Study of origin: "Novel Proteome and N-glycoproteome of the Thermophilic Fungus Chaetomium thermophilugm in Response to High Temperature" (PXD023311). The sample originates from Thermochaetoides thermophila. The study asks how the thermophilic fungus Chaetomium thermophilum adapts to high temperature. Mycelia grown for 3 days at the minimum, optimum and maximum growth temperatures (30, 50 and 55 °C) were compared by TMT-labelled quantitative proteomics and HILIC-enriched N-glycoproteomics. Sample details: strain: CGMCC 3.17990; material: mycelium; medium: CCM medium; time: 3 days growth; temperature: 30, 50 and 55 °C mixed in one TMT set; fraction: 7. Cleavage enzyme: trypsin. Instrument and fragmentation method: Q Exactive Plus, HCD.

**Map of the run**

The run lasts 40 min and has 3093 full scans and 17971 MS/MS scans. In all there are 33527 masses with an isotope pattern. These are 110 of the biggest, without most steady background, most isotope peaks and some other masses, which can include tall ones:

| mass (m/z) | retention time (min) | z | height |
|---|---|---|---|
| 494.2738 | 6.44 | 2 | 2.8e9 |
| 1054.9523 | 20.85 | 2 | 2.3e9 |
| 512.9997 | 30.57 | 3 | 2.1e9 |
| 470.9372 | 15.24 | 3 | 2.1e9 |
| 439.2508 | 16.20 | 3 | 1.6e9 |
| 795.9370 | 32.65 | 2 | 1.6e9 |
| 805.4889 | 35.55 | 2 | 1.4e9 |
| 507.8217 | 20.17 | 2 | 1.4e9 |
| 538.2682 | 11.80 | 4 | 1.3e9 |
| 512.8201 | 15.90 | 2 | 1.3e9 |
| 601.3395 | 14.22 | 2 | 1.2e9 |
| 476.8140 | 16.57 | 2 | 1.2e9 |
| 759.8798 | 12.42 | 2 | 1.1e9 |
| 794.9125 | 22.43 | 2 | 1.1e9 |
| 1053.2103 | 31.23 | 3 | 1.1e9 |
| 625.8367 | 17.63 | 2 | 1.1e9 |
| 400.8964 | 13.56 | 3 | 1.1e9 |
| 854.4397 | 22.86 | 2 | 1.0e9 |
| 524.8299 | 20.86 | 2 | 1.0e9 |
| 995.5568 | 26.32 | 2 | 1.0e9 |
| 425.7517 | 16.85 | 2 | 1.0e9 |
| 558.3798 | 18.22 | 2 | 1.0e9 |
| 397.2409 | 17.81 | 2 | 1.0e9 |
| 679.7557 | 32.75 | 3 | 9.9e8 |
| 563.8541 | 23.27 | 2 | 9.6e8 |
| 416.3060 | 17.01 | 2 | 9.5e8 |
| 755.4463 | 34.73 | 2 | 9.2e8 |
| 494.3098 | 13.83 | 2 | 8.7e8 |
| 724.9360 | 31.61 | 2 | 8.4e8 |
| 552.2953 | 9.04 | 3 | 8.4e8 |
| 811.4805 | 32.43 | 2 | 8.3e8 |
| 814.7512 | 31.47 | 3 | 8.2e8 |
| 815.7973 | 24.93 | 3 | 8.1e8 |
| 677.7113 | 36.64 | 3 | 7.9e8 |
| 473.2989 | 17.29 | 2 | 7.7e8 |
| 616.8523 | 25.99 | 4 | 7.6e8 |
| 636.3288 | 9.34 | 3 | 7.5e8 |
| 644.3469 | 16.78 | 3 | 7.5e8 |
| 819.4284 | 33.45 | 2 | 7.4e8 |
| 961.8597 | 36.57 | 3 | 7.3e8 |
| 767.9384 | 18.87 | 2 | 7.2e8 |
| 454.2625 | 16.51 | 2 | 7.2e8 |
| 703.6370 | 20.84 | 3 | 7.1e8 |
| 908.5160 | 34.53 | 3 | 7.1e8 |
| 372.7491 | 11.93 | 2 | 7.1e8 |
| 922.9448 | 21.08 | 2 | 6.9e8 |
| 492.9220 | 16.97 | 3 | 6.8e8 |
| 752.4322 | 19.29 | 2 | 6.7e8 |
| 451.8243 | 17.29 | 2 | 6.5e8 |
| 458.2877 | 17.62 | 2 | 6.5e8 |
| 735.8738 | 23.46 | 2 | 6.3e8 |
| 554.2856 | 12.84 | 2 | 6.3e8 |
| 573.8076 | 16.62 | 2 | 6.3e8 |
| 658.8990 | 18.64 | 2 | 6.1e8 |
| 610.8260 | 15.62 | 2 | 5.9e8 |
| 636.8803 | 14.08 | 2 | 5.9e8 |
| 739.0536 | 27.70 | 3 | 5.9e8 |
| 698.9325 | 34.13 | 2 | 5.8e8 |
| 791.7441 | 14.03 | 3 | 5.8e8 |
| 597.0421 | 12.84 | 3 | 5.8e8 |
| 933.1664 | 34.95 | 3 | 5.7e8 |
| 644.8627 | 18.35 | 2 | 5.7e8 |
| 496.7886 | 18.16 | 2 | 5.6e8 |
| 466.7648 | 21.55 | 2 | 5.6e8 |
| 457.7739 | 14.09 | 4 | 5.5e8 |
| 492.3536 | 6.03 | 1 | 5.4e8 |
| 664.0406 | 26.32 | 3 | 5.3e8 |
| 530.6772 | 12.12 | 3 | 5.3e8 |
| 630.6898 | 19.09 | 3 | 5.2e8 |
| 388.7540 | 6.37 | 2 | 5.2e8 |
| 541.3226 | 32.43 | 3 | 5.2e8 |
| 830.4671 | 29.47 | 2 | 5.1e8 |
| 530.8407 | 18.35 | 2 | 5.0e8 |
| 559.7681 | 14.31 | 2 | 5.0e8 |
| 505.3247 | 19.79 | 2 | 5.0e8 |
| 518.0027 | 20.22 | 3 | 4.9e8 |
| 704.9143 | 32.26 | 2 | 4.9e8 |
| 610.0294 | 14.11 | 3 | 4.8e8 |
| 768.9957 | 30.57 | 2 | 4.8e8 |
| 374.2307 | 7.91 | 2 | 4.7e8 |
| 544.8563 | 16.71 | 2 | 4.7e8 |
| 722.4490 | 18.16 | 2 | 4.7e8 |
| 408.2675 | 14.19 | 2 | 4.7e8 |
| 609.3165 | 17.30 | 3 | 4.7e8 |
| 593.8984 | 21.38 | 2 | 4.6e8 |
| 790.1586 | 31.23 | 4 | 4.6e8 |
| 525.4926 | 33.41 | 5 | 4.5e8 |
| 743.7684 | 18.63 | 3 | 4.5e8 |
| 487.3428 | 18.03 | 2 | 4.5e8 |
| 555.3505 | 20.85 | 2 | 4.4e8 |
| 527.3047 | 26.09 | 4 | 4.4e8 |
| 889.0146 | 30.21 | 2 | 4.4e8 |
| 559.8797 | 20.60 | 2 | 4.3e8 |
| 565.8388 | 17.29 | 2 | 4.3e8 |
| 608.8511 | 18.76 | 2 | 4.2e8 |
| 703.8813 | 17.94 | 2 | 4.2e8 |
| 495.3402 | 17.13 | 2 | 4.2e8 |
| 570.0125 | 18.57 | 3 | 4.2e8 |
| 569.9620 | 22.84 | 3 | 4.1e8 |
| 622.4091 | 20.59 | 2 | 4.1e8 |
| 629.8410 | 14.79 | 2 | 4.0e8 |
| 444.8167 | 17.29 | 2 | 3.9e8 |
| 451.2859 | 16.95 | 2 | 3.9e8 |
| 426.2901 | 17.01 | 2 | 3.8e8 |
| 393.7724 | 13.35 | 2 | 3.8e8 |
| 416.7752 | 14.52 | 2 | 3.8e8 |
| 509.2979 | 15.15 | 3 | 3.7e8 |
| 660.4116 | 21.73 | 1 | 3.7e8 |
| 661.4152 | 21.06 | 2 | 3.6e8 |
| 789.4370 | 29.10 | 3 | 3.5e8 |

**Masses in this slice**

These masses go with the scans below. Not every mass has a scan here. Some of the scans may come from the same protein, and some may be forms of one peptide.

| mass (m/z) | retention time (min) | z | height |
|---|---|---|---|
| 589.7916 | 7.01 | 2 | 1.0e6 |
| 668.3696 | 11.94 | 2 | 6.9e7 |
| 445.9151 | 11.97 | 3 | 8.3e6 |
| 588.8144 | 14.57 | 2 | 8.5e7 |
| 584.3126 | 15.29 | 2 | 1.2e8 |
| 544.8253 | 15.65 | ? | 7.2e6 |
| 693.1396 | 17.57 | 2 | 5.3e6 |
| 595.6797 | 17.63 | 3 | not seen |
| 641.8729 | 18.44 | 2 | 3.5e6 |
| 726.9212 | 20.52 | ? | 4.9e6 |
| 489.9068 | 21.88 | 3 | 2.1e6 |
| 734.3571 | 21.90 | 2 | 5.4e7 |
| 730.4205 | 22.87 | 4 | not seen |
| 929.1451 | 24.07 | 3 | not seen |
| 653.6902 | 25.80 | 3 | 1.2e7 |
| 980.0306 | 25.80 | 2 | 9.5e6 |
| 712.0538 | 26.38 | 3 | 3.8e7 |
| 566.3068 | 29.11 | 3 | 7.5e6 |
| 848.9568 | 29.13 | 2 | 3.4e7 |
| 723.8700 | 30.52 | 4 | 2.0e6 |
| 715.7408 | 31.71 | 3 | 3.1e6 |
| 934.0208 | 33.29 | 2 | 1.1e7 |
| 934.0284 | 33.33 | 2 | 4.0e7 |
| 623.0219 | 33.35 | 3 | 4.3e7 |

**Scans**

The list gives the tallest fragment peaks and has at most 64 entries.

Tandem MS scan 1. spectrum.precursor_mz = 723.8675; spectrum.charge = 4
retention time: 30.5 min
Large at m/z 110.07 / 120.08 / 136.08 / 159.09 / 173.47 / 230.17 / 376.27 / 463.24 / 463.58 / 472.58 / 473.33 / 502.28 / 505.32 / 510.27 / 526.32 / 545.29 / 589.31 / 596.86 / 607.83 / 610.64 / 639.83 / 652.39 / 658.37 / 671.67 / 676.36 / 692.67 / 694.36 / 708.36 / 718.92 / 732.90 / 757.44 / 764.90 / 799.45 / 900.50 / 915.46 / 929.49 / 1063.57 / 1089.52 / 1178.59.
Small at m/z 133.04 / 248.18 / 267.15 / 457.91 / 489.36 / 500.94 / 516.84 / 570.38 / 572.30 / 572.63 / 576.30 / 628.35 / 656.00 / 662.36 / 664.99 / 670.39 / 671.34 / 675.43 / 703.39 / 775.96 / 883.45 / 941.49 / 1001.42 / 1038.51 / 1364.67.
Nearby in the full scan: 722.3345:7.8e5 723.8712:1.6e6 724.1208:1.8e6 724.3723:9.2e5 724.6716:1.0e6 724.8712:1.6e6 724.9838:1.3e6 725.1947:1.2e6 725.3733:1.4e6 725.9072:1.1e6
Matches:
1. [TMT6plex]-K[TMT6plex]WDDM[Oxidation]QHLWDYTFFEK[TMT6plex] (confident)
Peaks accounted for:
mz,ion
376.27,y1
505.32,y2
652.39,y3
799.45,y4
900.50,y5
1063.57,y6
1178.59,y7
1364.67,y8
502.28,b4^2+
639.83,b6^2+
708.36,b7^2+
472.58,b7^3+
764.90,b8^2+
510.27,b8^3+
572.30,b9^3+
915.46,b10^2+
610.64,b10^3+
664.99,b11^3+
1038.51,b12-18^2+
110.07,immonium H
120.08,immonium F
136.08,immonium Y
159.09,immonium W
230.17,cleaved tag
572.63,b9^3+ isotope

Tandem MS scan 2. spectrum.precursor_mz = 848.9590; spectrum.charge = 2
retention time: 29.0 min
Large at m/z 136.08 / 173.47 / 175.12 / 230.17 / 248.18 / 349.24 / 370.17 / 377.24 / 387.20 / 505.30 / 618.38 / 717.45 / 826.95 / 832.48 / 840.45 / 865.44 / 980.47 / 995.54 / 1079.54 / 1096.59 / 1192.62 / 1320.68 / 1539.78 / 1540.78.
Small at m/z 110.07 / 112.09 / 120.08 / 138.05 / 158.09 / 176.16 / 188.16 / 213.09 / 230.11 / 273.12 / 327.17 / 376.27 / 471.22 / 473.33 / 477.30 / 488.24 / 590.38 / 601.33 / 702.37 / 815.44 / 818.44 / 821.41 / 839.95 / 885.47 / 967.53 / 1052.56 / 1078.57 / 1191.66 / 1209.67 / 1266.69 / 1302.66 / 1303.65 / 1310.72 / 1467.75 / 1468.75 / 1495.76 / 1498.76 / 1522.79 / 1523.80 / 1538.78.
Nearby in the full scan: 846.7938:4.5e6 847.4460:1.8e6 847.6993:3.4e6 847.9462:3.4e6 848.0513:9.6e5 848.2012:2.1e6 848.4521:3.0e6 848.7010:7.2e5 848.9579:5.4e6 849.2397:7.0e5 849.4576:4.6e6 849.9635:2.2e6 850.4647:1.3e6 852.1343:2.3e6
Matches:
1. [TMT6plex]-FQIVDYTITPDR (confident)
Peaks accounted for:
mz,ion
175.12,y1
387.20,y3
488.24,y4
601.33,y5
702.37,y6
865.44,y7
980.47,y8
1079.54,y9
1192.62,y10
1320.68,y11
377.24,b1
505.30,b2
618.38,b3
717.45,b4
832.48,b5
995.54,b6
1096.59,b7
1209.67,b8
1310.72,b9
1522.79,b11
158.09,y1-17
273.12,y2-17
370.17,y3-17
471.22,y4-17
1302.66,y11-18
1303.65,y11-17
815.44,b5-17
1078.57,b7-18
1191.66,b8-18
349.24,a1
477.30,a2
590.38,a3
839.95,prec-18^2+
840.45,prec-17^2+
213.09,internal-PD
112.09,immonium R-17
120.08,immonium F
136.08,immonium Y
230.17,cleaved tag
1523.80,b11 isotope

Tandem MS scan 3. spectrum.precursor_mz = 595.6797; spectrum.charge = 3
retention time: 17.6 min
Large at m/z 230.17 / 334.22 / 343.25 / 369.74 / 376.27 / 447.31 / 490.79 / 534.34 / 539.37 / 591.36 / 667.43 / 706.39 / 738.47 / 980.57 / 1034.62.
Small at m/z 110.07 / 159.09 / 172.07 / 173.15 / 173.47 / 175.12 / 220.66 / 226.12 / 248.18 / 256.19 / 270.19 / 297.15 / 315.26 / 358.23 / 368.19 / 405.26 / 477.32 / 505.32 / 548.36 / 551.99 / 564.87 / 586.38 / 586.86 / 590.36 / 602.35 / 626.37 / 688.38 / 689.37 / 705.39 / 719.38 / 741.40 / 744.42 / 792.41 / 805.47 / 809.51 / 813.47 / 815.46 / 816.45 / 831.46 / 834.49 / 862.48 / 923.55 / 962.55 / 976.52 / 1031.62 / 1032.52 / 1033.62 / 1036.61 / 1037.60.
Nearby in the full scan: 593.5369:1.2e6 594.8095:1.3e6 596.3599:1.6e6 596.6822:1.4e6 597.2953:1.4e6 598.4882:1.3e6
Matches:
1. [TMT6plex]-IPVQAANGVN[Deamidated]GSAK[TMT6plex] (confident)
Peaks accounted for:
mz,ion
376.27,y1
447.31,y2
534.34,y3
591.36,y4
706.39,y5
805.47,y6
862.48,y7
976.52,y8
343.25,b1
539.37,b3
667.43,b4
738.47,b5
809.51,b6
923.55,b7
980.57,b8
688.38,y5-18
962.55,b8-18
315.26,a1
172.07,internal-NG
230.17,cleaved tag

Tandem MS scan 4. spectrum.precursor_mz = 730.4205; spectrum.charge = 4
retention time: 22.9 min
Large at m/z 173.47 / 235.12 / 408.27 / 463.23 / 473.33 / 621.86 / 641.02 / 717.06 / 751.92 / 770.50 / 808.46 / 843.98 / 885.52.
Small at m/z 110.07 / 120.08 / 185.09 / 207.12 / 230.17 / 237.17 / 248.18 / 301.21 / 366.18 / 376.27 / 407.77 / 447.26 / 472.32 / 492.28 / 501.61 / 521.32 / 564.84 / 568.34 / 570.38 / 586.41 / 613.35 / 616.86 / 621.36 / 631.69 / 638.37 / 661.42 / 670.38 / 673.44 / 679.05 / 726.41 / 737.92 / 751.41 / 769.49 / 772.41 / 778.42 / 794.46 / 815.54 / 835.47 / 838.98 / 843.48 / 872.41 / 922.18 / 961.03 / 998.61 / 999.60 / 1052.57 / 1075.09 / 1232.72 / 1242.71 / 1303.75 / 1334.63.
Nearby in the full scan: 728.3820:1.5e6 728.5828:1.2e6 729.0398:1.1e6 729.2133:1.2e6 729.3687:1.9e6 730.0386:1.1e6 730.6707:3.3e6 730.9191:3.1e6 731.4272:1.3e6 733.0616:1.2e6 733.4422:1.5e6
Matches:
1. [TMT6plex]-IK[TMT6plex]DPESNPYLAPHIDPSLPK[TMT6plex] (confident)
Peaks accounted for:
mz,ion
376.27,y1
473.33,y2
237.17,y2^2+
586.41,y3
673.44,y4
770.50,y5
885.52,y6
998.61,y7
568.34,y8^2+
1232.72,y9
616.86,y9^2+
1303.75,y10
838.98,y13^2+
1052.57,y17^2+
815.54,b3
408.27,b3^2+
521.32,b5^2+
564.84,b6^2+
1242.71,b7
621.86,b7^2+
670.38,b8^2+
751.92,b9^2+
808.46,b10^2+
843.98,b11^2+
961.03,b13^2+
641.02,b13^3+
1075.09,b15^2+
717.06,b15^3+
778.42,b17^3+
613.35,b7-17^2+
835.47,b11-17^2+
185.09,internal-PS
207.12,internal-PH-28
235.12,internal-PH
366.18,internal-HID
463.23,internal-PHID
110.07,immonium H
230.17,cleaved tag

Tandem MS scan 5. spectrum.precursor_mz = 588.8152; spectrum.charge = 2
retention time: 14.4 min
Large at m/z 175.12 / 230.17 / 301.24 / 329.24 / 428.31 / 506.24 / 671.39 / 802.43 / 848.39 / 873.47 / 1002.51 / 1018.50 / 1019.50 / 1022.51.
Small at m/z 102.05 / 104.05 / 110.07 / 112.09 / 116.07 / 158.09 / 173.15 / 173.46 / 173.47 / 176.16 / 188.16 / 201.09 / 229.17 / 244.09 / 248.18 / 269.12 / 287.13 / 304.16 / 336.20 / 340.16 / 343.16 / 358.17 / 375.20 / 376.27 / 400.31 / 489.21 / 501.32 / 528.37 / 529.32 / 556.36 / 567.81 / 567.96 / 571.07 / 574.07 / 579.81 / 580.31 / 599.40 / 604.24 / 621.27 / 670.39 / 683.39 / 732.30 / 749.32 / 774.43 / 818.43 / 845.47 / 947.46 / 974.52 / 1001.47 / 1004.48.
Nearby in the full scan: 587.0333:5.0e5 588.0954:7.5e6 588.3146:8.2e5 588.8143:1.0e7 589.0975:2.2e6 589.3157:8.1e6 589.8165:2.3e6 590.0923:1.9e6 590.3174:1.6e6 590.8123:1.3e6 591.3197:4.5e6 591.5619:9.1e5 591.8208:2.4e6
Matches:
1. [TMT6plex]-VVQDMAER (confident)
Peaks accounted for:
mz,ion
175.12,y1
304.16,y2
375.20,y3
506.24,y4
621.27,y5
749.32,y6
848.39,y7
329.24,b1
428.31,b2
556.36,b3
671.39,b4
802.43,b5
873.47,b6
1002.51,b7
158.09,y1-17
287.13,y2-17
358.17,y3-17
489.21,y4-17
604.24,y5-17
732.30,y6-17
301.24,a1
400.31,a2
528.37,a3
845.47,a6
974.52,a7
579.81,prec-18^2+
580.31,prec-17^2+
201.09,internal-AE
244.09,internal-QD
343.16,internal-VQD
102.05,immonium E
104.05,immonium M
112.09,immonium R-17
230.17,cleaved tag

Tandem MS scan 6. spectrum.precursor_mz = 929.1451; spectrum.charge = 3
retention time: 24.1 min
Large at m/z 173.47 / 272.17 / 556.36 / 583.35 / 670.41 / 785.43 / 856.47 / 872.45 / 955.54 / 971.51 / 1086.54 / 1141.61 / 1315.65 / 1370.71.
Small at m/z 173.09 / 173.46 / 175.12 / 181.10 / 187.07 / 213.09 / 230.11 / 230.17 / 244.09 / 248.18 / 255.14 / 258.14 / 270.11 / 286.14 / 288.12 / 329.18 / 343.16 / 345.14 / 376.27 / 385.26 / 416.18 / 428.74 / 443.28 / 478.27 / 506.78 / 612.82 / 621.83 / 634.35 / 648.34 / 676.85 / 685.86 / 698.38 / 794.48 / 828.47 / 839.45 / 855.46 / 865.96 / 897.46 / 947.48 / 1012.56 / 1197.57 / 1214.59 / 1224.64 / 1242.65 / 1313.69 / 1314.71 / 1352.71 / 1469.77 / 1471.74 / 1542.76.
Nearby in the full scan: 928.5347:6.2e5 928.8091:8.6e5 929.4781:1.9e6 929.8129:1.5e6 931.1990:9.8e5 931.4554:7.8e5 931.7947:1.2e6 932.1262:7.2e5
Matches: none found

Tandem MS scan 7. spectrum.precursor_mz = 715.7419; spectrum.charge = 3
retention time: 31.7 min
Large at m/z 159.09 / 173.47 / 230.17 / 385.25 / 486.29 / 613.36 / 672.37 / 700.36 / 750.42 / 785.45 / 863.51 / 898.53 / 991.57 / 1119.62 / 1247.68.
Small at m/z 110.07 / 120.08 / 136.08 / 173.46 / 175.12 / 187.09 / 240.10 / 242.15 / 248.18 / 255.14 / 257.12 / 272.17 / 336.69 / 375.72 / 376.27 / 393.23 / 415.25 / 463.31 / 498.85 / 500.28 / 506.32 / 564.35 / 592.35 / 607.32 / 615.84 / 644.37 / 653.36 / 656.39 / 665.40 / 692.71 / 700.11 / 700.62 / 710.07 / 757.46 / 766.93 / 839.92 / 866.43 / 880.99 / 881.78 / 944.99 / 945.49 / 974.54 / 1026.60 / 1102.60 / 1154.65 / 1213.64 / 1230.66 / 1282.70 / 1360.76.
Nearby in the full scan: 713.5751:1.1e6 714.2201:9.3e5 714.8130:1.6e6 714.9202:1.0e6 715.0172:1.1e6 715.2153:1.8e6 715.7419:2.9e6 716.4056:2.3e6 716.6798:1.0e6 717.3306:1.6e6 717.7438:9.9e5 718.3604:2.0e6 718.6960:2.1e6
Matches:
1. [TMT6plex]-GGAAWIIQQQLHLDLPR (confident)
Peaks accounted for:
mz,ion
175.12,y1
272.17,y2
385.25,y3
500.28,y4
613.36,y5
750.42,y6
375.72,y6^2+
863.51,y7
991.57,y8
1119.62,y9
1247.68,y10
1360.76,y11
415.25,b3
486.29,b4
672.37,b5
785.45,b6
898.53,b7
1026.60,b8
1154.65,b9
1282.70,b10
766.93,b12^2+
880.99,b14^2+
255.14,y2-17
974.54,y8-17
1102.60,y9-17
1230.66,y10-17
615.84,y10-17^2+
644.37,a5
757.46,a6
710.07,prec-17^3+
242.15,internal-IQ
257.12,internal-QQ
110.07,immonium H
159.09,immonium W
230.17,cleaved tag

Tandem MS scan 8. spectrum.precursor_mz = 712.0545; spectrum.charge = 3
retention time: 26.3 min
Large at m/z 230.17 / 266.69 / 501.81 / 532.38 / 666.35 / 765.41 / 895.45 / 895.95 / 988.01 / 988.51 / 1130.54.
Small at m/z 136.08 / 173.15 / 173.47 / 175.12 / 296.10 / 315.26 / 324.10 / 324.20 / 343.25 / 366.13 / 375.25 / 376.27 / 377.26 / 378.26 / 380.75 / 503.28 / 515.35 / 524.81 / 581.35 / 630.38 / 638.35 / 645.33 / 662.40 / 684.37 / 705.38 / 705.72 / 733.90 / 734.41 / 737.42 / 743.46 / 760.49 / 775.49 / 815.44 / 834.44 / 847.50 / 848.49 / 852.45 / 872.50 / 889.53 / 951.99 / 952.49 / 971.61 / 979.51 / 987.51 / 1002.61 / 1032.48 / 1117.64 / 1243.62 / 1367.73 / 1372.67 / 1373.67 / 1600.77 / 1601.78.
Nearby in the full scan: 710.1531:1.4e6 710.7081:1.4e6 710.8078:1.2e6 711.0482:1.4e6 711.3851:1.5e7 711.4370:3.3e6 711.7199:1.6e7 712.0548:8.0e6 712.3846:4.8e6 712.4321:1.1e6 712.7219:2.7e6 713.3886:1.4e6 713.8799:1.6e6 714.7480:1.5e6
Matches:
1. [TMT6plex]-LC[Carbamidomethyl]YVSYDLELDK[TMT6plex]R at M+2 (confident)
Peaks accounted for:
mz,ion
175.12,y1
532.38,y2
266.69,y2^2+
324.20,y3^2+
760.49,y4
380.75,y4^2+
889.53,y5
1002.61,y6
501.81,y6^2+
1117.64,y7
1367.73,y9
684.37,y9^2+
733.90,y10^2+
815.44,y11^2+
895.45,y12^2+
343.25,b1
503.28,b2
666.35,b3
765.41,b4
852.45,b5
1130.54,b7
1243.62,b8
1372.67,b9
1600.77,b11
515.35,y2-17
630.38,y3-17
743.46,y4-17
872.50,y5-17
834.44,b5-18
315.26,a1
638.35,a3
737.42,a4
705.38,prec-18^3+
296.10,internal-C[Carbamidomethyl]Y-28
324.10,internal-C[Carbamidomethyl]Y
366.13,internal-SYD
136.08,immonium Y
230.17,cleaved tag
705.72,prec-18^3+ isotope
734.41,y10^2+ isotope
895.95,y12^2+ isotope
1373.67,b9 isotope
1601.78,b11 isotope

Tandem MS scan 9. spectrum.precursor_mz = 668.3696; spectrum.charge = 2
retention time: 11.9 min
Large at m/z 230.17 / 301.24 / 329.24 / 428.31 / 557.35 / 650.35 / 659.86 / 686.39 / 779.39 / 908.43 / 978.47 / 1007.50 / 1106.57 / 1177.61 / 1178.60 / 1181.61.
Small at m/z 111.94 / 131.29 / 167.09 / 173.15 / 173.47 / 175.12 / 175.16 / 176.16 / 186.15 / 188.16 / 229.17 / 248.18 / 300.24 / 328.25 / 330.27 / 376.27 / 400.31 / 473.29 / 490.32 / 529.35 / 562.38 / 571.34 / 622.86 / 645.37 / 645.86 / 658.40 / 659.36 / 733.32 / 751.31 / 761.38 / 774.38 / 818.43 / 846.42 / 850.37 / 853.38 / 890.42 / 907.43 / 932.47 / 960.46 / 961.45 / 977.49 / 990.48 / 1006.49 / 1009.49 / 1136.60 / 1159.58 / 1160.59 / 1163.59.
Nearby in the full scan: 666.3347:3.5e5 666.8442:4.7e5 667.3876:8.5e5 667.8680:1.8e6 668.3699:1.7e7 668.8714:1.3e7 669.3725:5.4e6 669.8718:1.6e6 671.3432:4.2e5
Matches:
1. [TMT6plex]-VVEEC[Carbamidomethyl]NK[TMT6plex] (confident)
Peaks accounted for:
mz,ion
376.27,y1
490.32,y2
650.35,y3
779.39,y4
908.43,y5
1007.50,y6
329.24,b1
428.31,b2
557.35,b3
686.39,b4
846.42,b5
960.46,b6
473.29,y2-17
761.38,y4-18
890.42,y5-18
990.48,y6-17
301.24,a1
400.31,a2
529.35,a3
658.40,a4
818.43,a5
932.47,a6
659.36,prec-18^2+
659.86,prec-17^2+
230.17,cleaved tag

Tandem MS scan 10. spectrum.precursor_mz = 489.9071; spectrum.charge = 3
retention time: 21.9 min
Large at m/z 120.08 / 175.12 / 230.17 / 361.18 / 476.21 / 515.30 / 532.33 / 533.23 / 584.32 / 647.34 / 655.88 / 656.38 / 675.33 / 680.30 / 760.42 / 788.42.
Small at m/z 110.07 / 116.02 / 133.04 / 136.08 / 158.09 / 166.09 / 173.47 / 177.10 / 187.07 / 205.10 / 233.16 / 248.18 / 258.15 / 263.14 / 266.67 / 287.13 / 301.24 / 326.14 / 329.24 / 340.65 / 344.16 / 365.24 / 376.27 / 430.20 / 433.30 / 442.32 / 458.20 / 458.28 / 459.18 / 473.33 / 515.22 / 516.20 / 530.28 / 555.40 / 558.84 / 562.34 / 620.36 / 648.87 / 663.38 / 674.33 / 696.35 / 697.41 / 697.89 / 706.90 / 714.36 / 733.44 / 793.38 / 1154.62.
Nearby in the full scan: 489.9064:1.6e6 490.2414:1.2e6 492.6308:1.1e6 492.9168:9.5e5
Matches:
1. [TMT6plex]-VEGC[Carbamidomethyl]LFGN[Deamidated]GER (confident)
Peaks accounted for:
mz,ion
175.12,y1
361.18,y3
476.21,y4
533.23,y5
680.30,y6
340.65,y6^2+
793.38,y7
329.24,b1
458.28,b2
515.30,b3
675.33,b4
788.42,b5
158.09,y1-17
287.13,y2-17
344.16,y3-17
458.20,y4-18
459.18,y4-17
515.22,y5-18
516.20,y5-17
301.24,a1
647.34,a4
760.42,a5
177.10,internal-FG-28
187.07,internal-EG
205.10,internal-FG
120.08,immonium F
133.04,immonium C(cam)
230.17,cleaved tag

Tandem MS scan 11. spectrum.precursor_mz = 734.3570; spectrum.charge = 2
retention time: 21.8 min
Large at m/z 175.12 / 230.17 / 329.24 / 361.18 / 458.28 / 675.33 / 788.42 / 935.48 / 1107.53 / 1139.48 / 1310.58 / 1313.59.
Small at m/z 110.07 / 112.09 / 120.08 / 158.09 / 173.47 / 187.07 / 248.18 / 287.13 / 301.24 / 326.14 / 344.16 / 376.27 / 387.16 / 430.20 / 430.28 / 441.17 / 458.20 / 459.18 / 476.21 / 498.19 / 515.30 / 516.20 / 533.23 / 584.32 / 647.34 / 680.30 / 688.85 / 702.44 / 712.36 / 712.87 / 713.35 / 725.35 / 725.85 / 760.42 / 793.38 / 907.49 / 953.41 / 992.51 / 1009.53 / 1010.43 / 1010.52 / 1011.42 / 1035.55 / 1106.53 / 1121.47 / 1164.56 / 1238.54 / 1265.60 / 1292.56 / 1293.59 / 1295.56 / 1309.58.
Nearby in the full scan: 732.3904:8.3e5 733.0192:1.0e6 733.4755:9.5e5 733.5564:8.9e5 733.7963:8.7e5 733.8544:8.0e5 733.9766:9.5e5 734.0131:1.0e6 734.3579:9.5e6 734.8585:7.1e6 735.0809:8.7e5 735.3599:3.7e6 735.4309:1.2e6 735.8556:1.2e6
Same neutral mass as scan 10, at another charge and at about the same time. The peaks in common include that scan's b4, b5, y1, y3, y4, y5, y6 and y7.
Matches:
1. [TMT6plex]-VEGC[Carbamidomethyl]LFGN[Deamidated]GER (confident)
Peaks accounted for:
mz,ion
175.12,y1
361.18,y3
476.21,y4
533.23,y5
680.30,y6
793.38,y7
953.41,y8
1010.43,y9
1139.48,y10
329.24,b1
458.28,b2
515.30,b3
675.33,b4
788.42,b5
935.48,b6
992.51,b7
1107.53,b8
1164.56,b9
1293.59,b10
158.09,y1-17
287.13,y2-17
344.16,y3-17
458.20,y4-18
459.18,y4-17
516.20,y5-17
1121.47,y10-18
301.24,a1
430.28,a2
647.34,a4
760.42,a5
907.49,a6
1265.60,a10
725.35,prec-18^2+
725.85,prec-17^2+
187.07,internal-EG
112.09,immonium R-17
120.08,immonium F
230.17,cleaved tag

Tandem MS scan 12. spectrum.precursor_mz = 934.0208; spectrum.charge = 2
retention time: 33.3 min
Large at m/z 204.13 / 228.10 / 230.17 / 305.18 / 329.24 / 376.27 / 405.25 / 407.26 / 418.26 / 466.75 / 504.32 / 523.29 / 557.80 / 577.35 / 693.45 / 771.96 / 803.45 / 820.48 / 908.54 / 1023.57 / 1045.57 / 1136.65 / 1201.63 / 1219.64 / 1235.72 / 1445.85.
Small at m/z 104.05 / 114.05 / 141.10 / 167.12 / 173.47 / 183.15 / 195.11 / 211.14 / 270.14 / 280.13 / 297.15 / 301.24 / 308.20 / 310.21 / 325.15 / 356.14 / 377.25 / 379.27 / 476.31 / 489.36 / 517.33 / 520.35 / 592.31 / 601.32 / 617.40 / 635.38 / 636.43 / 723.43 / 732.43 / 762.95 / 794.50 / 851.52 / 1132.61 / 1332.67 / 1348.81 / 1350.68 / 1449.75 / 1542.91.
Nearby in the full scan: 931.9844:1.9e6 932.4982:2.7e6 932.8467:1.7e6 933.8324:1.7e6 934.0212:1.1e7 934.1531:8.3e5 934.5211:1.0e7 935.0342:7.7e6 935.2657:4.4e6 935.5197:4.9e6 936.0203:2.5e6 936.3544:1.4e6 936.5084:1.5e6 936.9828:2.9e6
Matches:
1. [Acetyl]-ANPPPIVLDGGTGFLK[TMT6plex] (fairly confident)
Peaks accounted for:
mz,ion
376.27,y1
489.36,y2
636.43,y3
693.45,y4
794.50,y5
851.52,y6
908.54,y7
1023.57,y8
1136.65,y9
1235.72,y10
1348.81,y11
1445.85,y12
723.43,y12^2+
1542.91,y13
771.96,y13^2+
820.48,y14^2+
114.05,b1
228.10,b2
325.15,b3
762.95,y13-18^2+
297.15,a3
167.12,internal-PP-28
183.15,internal-PI-28
195.11,internal-PP
211.14,internal-PI
308.20,internal-PPI
310.21,internal-PIV
405.25,internal-PPPI
407.26,internal-PPIV
504.32,internal-PPPIV
520.35,internal-PPIVL
617.40,internal-PPPIVL
635.38,internal-PPIVLD
230.17,cleaved tag

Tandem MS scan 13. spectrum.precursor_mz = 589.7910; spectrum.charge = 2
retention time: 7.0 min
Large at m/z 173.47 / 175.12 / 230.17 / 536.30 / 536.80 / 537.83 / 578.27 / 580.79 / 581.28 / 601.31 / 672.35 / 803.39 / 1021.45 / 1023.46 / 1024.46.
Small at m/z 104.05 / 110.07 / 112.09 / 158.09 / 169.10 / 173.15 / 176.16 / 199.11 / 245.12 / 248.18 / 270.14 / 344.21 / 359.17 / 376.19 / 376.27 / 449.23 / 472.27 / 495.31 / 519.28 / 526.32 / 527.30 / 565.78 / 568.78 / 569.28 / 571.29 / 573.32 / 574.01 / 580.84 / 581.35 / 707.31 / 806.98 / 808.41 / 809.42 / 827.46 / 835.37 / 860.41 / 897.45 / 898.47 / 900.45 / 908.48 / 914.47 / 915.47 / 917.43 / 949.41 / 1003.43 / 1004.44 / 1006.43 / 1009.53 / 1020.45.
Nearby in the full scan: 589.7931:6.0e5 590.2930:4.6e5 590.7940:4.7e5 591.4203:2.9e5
Matches:
1. [TMT6plex]-NQEAMGGSR (confident)
Peaks accounted for:
mz,ion
175.12,y1
376.19,y4
578.27,y6
707.31,y7
835.37,y8
344.21,b1
472.27,b2
601.31,b3
672.35,b4
803.39,b5
860.41,b6
917.43,b7
158.09,y1-17
245.12,y2-17
359.17,y4-17
573.32,a3
580.79,prec-18^2+
581.28,prec-17^2+
104.05,immonium M
112.09,immonium R-17
230.17,cleaved tag

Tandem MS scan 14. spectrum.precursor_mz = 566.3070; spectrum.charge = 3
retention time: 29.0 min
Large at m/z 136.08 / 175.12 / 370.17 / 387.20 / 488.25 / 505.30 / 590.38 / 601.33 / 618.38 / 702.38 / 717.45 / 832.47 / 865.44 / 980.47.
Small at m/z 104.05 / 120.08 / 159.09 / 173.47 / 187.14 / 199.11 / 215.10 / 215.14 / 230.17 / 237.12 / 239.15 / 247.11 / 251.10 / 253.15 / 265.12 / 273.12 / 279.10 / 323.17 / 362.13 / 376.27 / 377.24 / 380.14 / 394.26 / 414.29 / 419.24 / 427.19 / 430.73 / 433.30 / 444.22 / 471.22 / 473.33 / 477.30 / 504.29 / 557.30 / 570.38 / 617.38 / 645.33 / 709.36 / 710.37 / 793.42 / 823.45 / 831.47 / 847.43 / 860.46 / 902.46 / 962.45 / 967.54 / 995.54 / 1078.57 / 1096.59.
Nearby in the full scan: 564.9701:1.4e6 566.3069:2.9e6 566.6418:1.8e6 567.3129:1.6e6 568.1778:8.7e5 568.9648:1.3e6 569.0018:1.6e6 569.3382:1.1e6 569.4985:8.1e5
The same neutral mass as scan 2, at another charge and at about the same time. Shared peaks include scan 2's b7, y1, y3, y4, y5, y6, y7 and y8.
Matches:
1. [TMT6plex]-FQIVDYTITPDR (confident)
Peaks accounted for:
mz,ion
175.12,y1
387.20,y3
488.25,y4
601.33,y5
702.38,y6
865.44,y7
980.47,y8
377.24,b1
505.30,b2
618.38,b3
717.45,b4
832.47,b5
995.54,b6
1096.59,b7
273.12,y2-17
370.17,y3-17
471.22,y4-17
847.43,y7-18
962.45,y8-18
1078.57,b7-18
477.30,a2
590.38,a3
967.54,a6
187.14,internal-TI-28
199.11,internal-TP
215.10,internal-VD
215.14,internal-TI
237.12,internal-YT-28
247.11,internal-YT-18
251.10,internal-DY-28
265.12,internal-YT
279.10,internal-DY
362.13,internal-DYT-18
380.14,internal-DYT
120.08,immonium F
136.08,immonium Y
230.17,cleaved tag

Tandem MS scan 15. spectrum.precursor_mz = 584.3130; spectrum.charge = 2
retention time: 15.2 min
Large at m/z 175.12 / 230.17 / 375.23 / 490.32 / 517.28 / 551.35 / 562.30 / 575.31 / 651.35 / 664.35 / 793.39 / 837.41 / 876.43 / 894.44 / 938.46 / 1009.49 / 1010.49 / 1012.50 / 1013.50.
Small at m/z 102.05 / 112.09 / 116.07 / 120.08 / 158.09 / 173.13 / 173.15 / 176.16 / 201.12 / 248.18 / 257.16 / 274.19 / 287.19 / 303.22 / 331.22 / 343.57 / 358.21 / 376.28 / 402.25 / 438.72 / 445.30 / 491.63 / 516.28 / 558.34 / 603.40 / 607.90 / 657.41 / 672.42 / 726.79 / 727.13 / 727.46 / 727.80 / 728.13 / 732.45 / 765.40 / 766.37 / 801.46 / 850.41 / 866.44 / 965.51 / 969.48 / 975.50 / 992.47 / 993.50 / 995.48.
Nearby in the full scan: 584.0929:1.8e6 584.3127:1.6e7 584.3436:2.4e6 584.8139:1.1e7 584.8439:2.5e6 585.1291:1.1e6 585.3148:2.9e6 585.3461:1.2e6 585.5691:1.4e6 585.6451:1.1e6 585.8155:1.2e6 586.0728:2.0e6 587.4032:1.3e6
Matches:
1. [TMT6plex]-TADFETVR (confident)
Peaks accounted for:
mz,ion
175.12,y1
274.19,y2
375.23,y3
651.35,y5
766.37,y6
837.41,y7
331.22,b1
402.25,b2
517.28,b3
664.35,b4
793.39,b5
894.44,b6
993.50,b7
158.09,y1-17
257.16,y2-17
358.21,y3-17
876.43,b6-18
975.50,b7-18
303.22,a1
765.40,a5
866.44,a6
965.51,a7
575.31,prec-18^2+
173.13,internal-TV-28
201.12,internal-TV
102.05,immonium E
112.09,immonium R-17
120.08,immonium F
230.17,cleaved tag

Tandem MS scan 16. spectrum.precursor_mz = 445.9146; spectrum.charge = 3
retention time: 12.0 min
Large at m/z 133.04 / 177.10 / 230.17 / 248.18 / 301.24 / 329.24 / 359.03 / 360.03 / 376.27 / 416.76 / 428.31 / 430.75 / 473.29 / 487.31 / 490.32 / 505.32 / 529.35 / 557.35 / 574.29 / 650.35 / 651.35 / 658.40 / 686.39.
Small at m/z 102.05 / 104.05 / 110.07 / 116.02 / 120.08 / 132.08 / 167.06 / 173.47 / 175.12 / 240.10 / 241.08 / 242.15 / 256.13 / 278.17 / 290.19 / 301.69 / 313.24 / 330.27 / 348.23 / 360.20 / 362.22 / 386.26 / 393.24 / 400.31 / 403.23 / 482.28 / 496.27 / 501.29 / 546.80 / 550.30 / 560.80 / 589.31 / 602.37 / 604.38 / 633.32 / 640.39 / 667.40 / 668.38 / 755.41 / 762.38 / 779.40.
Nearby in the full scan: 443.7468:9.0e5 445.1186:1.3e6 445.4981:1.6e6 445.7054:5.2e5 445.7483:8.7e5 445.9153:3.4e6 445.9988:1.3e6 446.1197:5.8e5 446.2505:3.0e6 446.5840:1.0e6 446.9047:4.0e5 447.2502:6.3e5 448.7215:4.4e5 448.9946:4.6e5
The same neutral mass as scan 9, in a different charge state and at about the same time. Recurring here: scan 9's b1, b2, b3, b4, y1, y2 and y3.
Matches:
1. [TMT6plex]-VVEEC[Carbamidomethyl]NK[TMT6plex] (confident)
Peaks accounted for:
mz,ion
376.27,y1
490.32,y2
650.35,y3
329.24,b1
428.31,b2
557.35,b3
686.39,b4
473.29,y2-17
633.32,y3-17
668.38,b4-18
301.24,a1
400.31,a2
529.35,a3
658.40,a4
102.05,immonium E
133.04,immonium C(cam)
230.17,cleaved tag

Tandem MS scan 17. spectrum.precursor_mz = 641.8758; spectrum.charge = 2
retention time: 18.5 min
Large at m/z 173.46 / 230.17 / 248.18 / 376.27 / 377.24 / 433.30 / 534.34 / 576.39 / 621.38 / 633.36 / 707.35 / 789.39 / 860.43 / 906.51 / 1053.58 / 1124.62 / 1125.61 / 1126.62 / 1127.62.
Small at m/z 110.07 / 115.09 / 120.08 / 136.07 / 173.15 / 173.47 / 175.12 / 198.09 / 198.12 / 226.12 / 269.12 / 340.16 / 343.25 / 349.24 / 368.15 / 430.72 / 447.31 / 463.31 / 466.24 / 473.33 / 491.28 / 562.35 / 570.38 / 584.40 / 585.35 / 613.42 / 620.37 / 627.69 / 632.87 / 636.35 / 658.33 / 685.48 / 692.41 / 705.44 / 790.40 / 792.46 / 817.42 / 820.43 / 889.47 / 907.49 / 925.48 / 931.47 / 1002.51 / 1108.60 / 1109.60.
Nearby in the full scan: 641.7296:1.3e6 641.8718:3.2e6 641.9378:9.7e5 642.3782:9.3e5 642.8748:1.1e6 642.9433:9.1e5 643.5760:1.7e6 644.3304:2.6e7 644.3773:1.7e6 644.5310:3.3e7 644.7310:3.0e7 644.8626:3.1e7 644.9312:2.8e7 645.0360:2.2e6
Matches:
1. [TMT6plex]-FNSELSK[TMT6plex] (fairly confident)
Peaks accounted for:
mz,ion
376.27,y1
463.31,y2
576.39,y3
705.44,y4
792.46,y5
906.51,y6
377.24,b1
491.28,b2
707.35,b4
820.43,b5
889.47,b6-18
349.24,a1
632.87,prec-18^2+
633.36,prec-17^2+
120.08,immonium F
230.17,cleaved tag

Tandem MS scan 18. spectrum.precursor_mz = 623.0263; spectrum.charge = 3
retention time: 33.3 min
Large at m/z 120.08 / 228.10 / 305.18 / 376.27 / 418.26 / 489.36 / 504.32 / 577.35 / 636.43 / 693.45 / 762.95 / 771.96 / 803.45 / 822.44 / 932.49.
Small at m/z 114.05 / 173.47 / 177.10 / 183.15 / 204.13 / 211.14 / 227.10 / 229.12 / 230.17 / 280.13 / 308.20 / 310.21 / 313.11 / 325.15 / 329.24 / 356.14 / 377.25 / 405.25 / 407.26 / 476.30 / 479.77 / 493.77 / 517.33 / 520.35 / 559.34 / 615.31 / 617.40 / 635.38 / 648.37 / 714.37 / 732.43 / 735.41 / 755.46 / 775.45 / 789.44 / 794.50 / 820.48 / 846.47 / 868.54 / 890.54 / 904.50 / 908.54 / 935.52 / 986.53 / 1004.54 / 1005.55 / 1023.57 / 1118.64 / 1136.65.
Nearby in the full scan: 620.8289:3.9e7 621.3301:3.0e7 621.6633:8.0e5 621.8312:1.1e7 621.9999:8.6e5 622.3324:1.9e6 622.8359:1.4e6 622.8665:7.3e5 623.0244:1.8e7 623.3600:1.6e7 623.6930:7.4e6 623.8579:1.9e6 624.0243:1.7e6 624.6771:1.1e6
Same neutral mass as scan 12, in a different charge state and at about the same time. Shared peaks include that scan's y3, y4, y5, y7, y8, y9, y13^2+ and y14^2+.
Matches:
1. [Acetyl]-ANPPPIVLDGGTGFLK[TMT6plex] (fairly confident)
Peaks accounted for:
mz,ion
376.27,y1
489.36,y2
636.43,y3
693.45,y4
794.50,y5
908.54,y7
1023.57,y8
1136.65,y9
771.96,y13^2+
820.48,y14^2+
114.05,b1
228.10,b2
325.15,b3
890.54,y7-18
1005.55,y8-18
1118.64,y9-18
762.95,y13-18^2+
615.31,b6-17
183.15,internal-PI-28
211.14,internal-PI
229.12,internal-LD
308.20,internal-PPI
310.21,internal-PIV
405.25,internal-PPPI
407.26,internal-PPIV
504.32,internal-PPPIV
520.35,internal-PPIVL
617.40,internal-PPPIVL
635.38,internal-PPIVLD
120.08,immonium F
230.17,cleaved tag

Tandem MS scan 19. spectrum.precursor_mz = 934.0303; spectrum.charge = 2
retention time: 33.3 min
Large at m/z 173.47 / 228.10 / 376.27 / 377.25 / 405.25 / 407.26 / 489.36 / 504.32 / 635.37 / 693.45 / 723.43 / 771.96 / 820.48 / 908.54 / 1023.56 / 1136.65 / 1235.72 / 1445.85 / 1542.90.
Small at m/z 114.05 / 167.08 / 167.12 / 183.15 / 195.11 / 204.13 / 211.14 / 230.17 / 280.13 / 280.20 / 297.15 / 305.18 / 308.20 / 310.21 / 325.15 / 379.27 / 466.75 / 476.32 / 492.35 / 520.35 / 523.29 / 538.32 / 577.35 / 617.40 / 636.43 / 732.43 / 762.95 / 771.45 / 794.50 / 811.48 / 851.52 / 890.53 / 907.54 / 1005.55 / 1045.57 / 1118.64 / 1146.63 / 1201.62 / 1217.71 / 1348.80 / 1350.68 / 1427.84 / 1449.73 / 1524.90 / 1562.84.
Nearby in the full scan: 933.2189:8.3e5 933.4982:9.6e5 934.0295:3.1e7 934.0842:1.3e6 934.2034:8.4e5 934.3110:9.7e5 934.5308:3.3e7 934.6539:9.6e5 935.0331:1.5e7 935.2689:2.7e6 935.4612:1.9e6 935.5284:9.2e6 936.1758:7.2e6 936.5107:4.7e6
Same neutral mass as scan 18, in a different charge state and at about the same time. Recurring here: that scan's y3, y4, y5, y7, y8, y9, y13^2+ and y14^2+.
Matches:
1. [Acetyl]-ANPPPIVLDGGTGFLK[TMT6plex] (confident)
Peaks accounted for:
mz,ion
376.27,y1
489.36,y2
636.43,y3
693.45,y4
794.50,y5
851.52,y6
908.54,y7
1023.56,y8
1136.65,y9
1235.72,y10
1348.80,y11
1445.85,y12
723.43,y12^2+
1542.90,y13
771.96,y13^2+
820.48,y14^2+
114.05,b1
228.10,b2
325.15,b3
890.53,y7-18
1005.55,y8-18
1118.64,y9-18
1217.71,y10-18
1427.84,y12-18
1524.90,y13-18
762.95,y13-18^2+
811.48,y14-18^2+
297.15,a3
167.12,internal-PP-28
183.15,internal-PI-28
195.11,internal-PP
211.14,internal-PI
308.20,internal-PPI
310.21,internal-PIV
405.25,internal-PPPI
407.26,internal-PPIV
504.32,internal-PPPIV
520.35,internal-PPIVL
538.32,internal-PIVLD
617.40,internal-PPPIVL
635.37,internal-PPIVLD
230.17,cleaved tag

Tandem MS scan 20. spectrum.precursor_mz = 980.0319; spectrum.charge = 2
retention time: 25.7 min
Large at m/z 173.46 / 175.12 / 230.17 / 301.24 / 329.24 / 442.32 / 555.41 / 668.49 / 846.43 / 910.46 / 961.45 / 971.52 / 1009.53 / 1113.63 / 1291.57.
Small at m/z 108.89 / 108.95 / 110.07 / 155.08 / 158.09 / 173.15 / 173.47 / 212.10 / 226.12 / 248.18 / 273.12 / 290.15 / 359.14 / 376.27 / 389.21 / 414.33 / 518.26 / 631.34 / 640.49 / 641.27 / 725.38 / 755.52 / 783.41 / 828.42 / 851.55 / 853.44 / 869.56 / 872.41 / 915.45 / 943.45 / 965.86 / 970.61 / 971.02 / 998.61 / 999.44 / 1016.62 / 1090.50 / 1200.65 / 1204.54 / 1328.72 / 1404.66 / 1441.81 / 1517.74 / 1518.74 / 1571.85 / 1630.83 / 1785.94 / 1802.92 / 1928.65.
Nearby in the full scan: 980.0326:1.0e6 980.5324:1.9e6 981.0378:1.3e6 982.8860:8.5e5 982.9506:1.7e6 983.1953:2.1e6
Matches:
1. [TMT6plex]-VILLSNEN[Deamidated]SQIEVDR (confident)
Peaks accounted for:
mz,ion
175.12,y1
290.15,y2
389.21,y3
518.26,y4
631.34,y5
846.43,y7
961.45,y8
1090.50,y9
1204.54,y10
1291.57,y11
1404.66,y12
1517.74,y13
1630.83,y14
329.24,b1
442.32,b2
555.41,b3
668.49,b4
755.52,b5
869.56,b6
998.61,b7
1113.63,b8
1200.65,b9
1328.72,b10
1441.81,b11
158.09,y1-17
273.12,y2-17
828.42,y7-18
943.45,y8-18
851.55,b6-18
301.24,a1
414.33,a2
640.49,a4
970.61,a7
971.02,prec-18^2+
971.52,prec-17^2+
230.17,cleaved tag
1518.74,y13 isotope

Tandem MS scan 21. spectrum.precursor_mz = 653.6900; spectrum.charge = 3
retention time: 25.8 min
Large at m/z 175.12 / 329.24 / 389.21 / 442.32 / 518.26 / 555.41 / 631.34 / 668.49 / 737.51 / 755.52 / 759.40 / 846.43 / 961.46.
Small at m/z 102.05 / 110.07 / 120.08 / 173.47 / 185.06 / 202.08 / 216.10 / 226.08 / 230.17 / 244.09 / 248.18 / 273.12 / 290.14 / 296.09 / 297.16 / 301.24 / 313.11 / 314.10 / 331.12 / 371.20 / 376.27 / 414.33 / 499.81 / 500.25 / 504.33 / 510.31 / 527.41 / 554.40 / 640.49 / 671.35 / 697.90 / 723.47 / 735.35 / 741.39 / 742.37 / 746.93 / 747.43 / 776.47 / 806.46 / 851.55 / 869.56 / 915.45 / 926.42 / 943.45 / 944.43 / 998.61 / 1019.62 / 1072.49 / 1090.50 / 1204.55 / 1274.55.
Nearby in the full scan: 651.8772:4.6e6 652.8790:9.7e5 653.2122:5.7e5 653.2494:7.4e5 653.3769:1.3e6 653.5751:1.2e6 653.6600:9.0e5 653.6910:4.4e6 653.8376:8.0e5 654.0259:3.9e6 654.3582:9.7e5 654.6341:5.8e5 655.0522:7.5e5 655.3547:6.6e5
Same neutral mass as scan 20, in a different charge state and at about the same time. Shared peaks include that scan's y2, y3, y4, y5, y7, y8, y9 and y10.
Matches:
1. [TMT6plex]-VILLSNEN[Deamidated]SQIEVDR (confident)
Peaks accounted for:
mz,ion
175.12,y1
290.14,y2
389.21,y3
518.26,y4
631.34,y5
759.40,y6
846.43,y7
961.46,y8
1090.50,y9
1204.55,y10
329.24,b1
442.32,b2
555.41,b3
668.49,b4
755.52,b5
869.56,b6
998.61,b7
273.12,y2-17
500.25,y4-18
741.39,y6-18
742.37,y6-17
943.45,y8-18
944.43,y8-17
1072.49,y9-18
1274.55,y11-17
737.51,b5-18
851.55,b6-18
301.24,a1
414.33,a2
527.41,a3
640.49,a4
202.08,internal-SN
216.10,internal-SQ
226.08,internal-NE-18
244.09,internal-NE
313.11,internal-SNE-18
331.12,internal-SNE
102.05,immonium E
230.17,cleaved tag

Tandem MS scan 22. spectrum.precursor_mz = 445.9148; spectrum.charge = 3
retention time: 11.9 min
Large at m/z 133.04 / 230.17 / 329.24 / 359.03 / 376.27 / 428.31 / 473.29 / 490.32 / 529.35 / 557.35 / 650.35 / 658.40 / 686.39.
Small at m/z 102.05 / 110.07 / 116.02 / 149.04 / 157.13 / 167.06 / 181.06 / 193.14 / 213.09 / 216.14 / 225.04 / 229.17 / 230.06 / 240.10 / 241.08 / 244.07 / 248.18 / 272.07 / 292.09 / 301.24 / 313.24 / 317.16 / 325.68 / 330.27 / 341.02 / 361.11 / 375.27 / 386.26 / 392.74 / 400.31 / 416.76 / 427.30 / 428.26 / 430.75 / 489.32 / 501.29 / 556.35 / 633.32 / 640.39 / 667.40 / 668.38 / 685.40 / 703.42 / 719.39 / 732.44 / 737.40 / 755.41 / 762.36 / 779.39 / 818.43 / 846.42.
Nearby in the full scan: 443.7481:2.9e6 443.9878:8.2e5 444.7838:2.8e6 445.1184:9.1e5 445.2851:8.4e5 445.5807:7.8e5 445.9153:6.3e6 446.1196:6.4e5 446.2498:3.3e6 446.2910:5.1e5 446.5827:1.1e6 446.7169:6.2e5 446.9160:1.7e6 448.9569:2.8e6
The same precursor as scan 16 and at about the same time. The peaks in common include scan 16's b1, b2, b3, b4, y1, y2 and y3.
Matches:
1. [TMT6plex]-VVEEC[Carbamidomethyl]NK[TMT6plex] (confident)
Peaks accounted for:
mz,ion
376.27,y1
490.32,y2
650.35,y3
325.68,y3^2+
779.39,y4
329.24,b1
428.31,b2
557.35,b3
686.39,b4
846.42,b5
473.29,y2-17
633.32,y3-17
317.16,y3-17^2+
762.36,y4-17
668.38,b4-18
301.24,a1
400.31,a2
529.35,a3
658.40,a4
818.43,a5
102.05,immonium E
133.04,immonium C(cam)
230.17,cleaved tag

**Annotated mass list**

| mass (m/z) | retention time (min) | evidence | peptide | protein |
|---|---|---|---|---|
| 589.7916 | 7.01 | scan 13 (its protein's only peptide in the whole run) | [TMT6plex]-NQEAMGGSR | MIT domain-containing protein (G0S9S0) (rests on one peptide) |
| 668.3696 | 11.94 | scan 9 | [TMT6plex]-VVEEC[Carbamidomethyl]NK[TMT6plex] | 2-isopropylmalate synthase (G0S142) |
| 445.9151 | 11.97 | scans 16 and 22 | [TMT6plex]-VVEEC[Carbamidomethyl]NK[TMT6plex] | 2-isopropylmalate synthase (G0S142) |
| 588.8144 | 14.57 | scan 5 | [TMT6plex]-VVQDMAER | 2-isopropylmalate synthase (G0S142) |
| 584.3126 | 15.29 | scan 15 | [TMT6plex]-TADFETVR | Actin-related protein 2 (G0SAD3) |
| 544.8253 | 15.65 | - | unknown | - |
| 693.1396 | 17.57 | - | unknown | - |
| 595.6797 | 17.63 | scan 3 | [TMT6plex]-IPVQAANGVN[Deamidated]GSAK[TMT6plex] | 2-isopropylmalate synthase (G0S142) |
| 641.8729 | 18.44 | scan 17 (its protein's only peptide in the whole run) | [TMT6plex]-FNSELSK[TMT6plex] | Putative rho guanyl-nucleotide exchange factor (G0S7M6) (rests on one peptide) |
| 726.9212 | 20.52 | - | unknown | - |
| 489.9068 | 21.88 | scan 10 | [TMT6plex]-VEGC[Carbamidomethyl]LFGN[Deamidated]GER | 2-isopropylmalate synthase (G0S142) |
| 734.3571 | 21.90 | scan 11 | [TMT6plex]-VEGC[Carbamidomethyl]LFGN[Deamidated]GER | 2-isopropylmalate synthase (G0S142) |
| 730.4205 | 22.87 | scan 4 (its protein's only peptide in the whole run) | [TMT6plex]-IK[TMT6plex]DPESNPYLAPHIDPSLPK[TMT6plex] | Uncharacterized protein (G0RZE8) (rests on one peptide) |
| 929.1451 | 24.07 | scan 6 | unknown | - |
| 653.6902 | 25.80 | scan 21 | [TMT6plex]-VILLSNEN[Deamidated]SQIEVDR | E3 ubiquitin ligase complex SCF subunit (G0S6W5) |
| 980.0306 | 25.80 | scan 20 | [TMT6plex]-VILLSNEN[Deamidated]SQIEVDR | E3 ubiquitin ligase complex SCF subunit (G0S6W5) |
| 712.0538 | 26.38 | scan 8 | [TMT6plex]-LC[Carbamidomethyl]YVSYDLELDK[TMT6plex]R at M+2 | Actin-related protein 2 (G0SAD3) |
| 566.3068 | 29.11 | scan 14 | [TMT6plex]-FQIVDYTITPDR | 2-isopropylmalate synthase (G0S142) |
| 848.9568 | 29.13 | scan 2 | [TMT6plex]-FQIVDYTITPDR | 2-isopropylmalate synthase (G0S142) |
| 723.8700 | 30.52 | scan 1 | [TMT6plex]-K[TMT6plex]WDDM[Oxidation]QHLWDYTFFEK[TMT6plex] | Actin-related protein 2 (G0SAD3) |
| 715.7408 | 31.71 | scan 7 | [TMT6plex]-GGAAWIIQQQLHLDLPR | 2-isopropylmalate synthase (G0S142) |
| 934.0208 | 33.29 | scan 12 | [Acetyl]-ANPPPIVLDGGTGFLK[TMT6plex] | Actin-related protein 2 (G0SAD3) |
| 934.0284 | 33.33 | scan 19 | [Acetyl]-ANPPPIVLDGGTGFLK[TMT6plex] | Actin-related protein 2 (G0SAD3) |
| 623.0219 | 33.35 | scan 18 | [Acetyl]-ANPPPIVLDGGTGFLK[TMT6plex] | Actin-related protein 2 (G0SAD3) |

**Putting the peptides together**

- Scans 1, 8, 12, 15, 18 and 19: 4 peptides of Actin-related protein 2 (CTHT_0041870, G0SAD3, Chaetomium thermophilum). These scans cover residues 2-17, 80-95, 205-212 and 218-230 of its 390 residues.
- Scans 2, 3, 5, 7, 9, 10, 11, 14, 16 and 22: 6 peptides of 2-isopropylmalate synthase (CTHT_0012270, G0S142, Chaetomium thermophilum). These scans cover residues 273-283, 316-322, 395-411, 420-427, 453-464 and 586-599 of its 614 residues.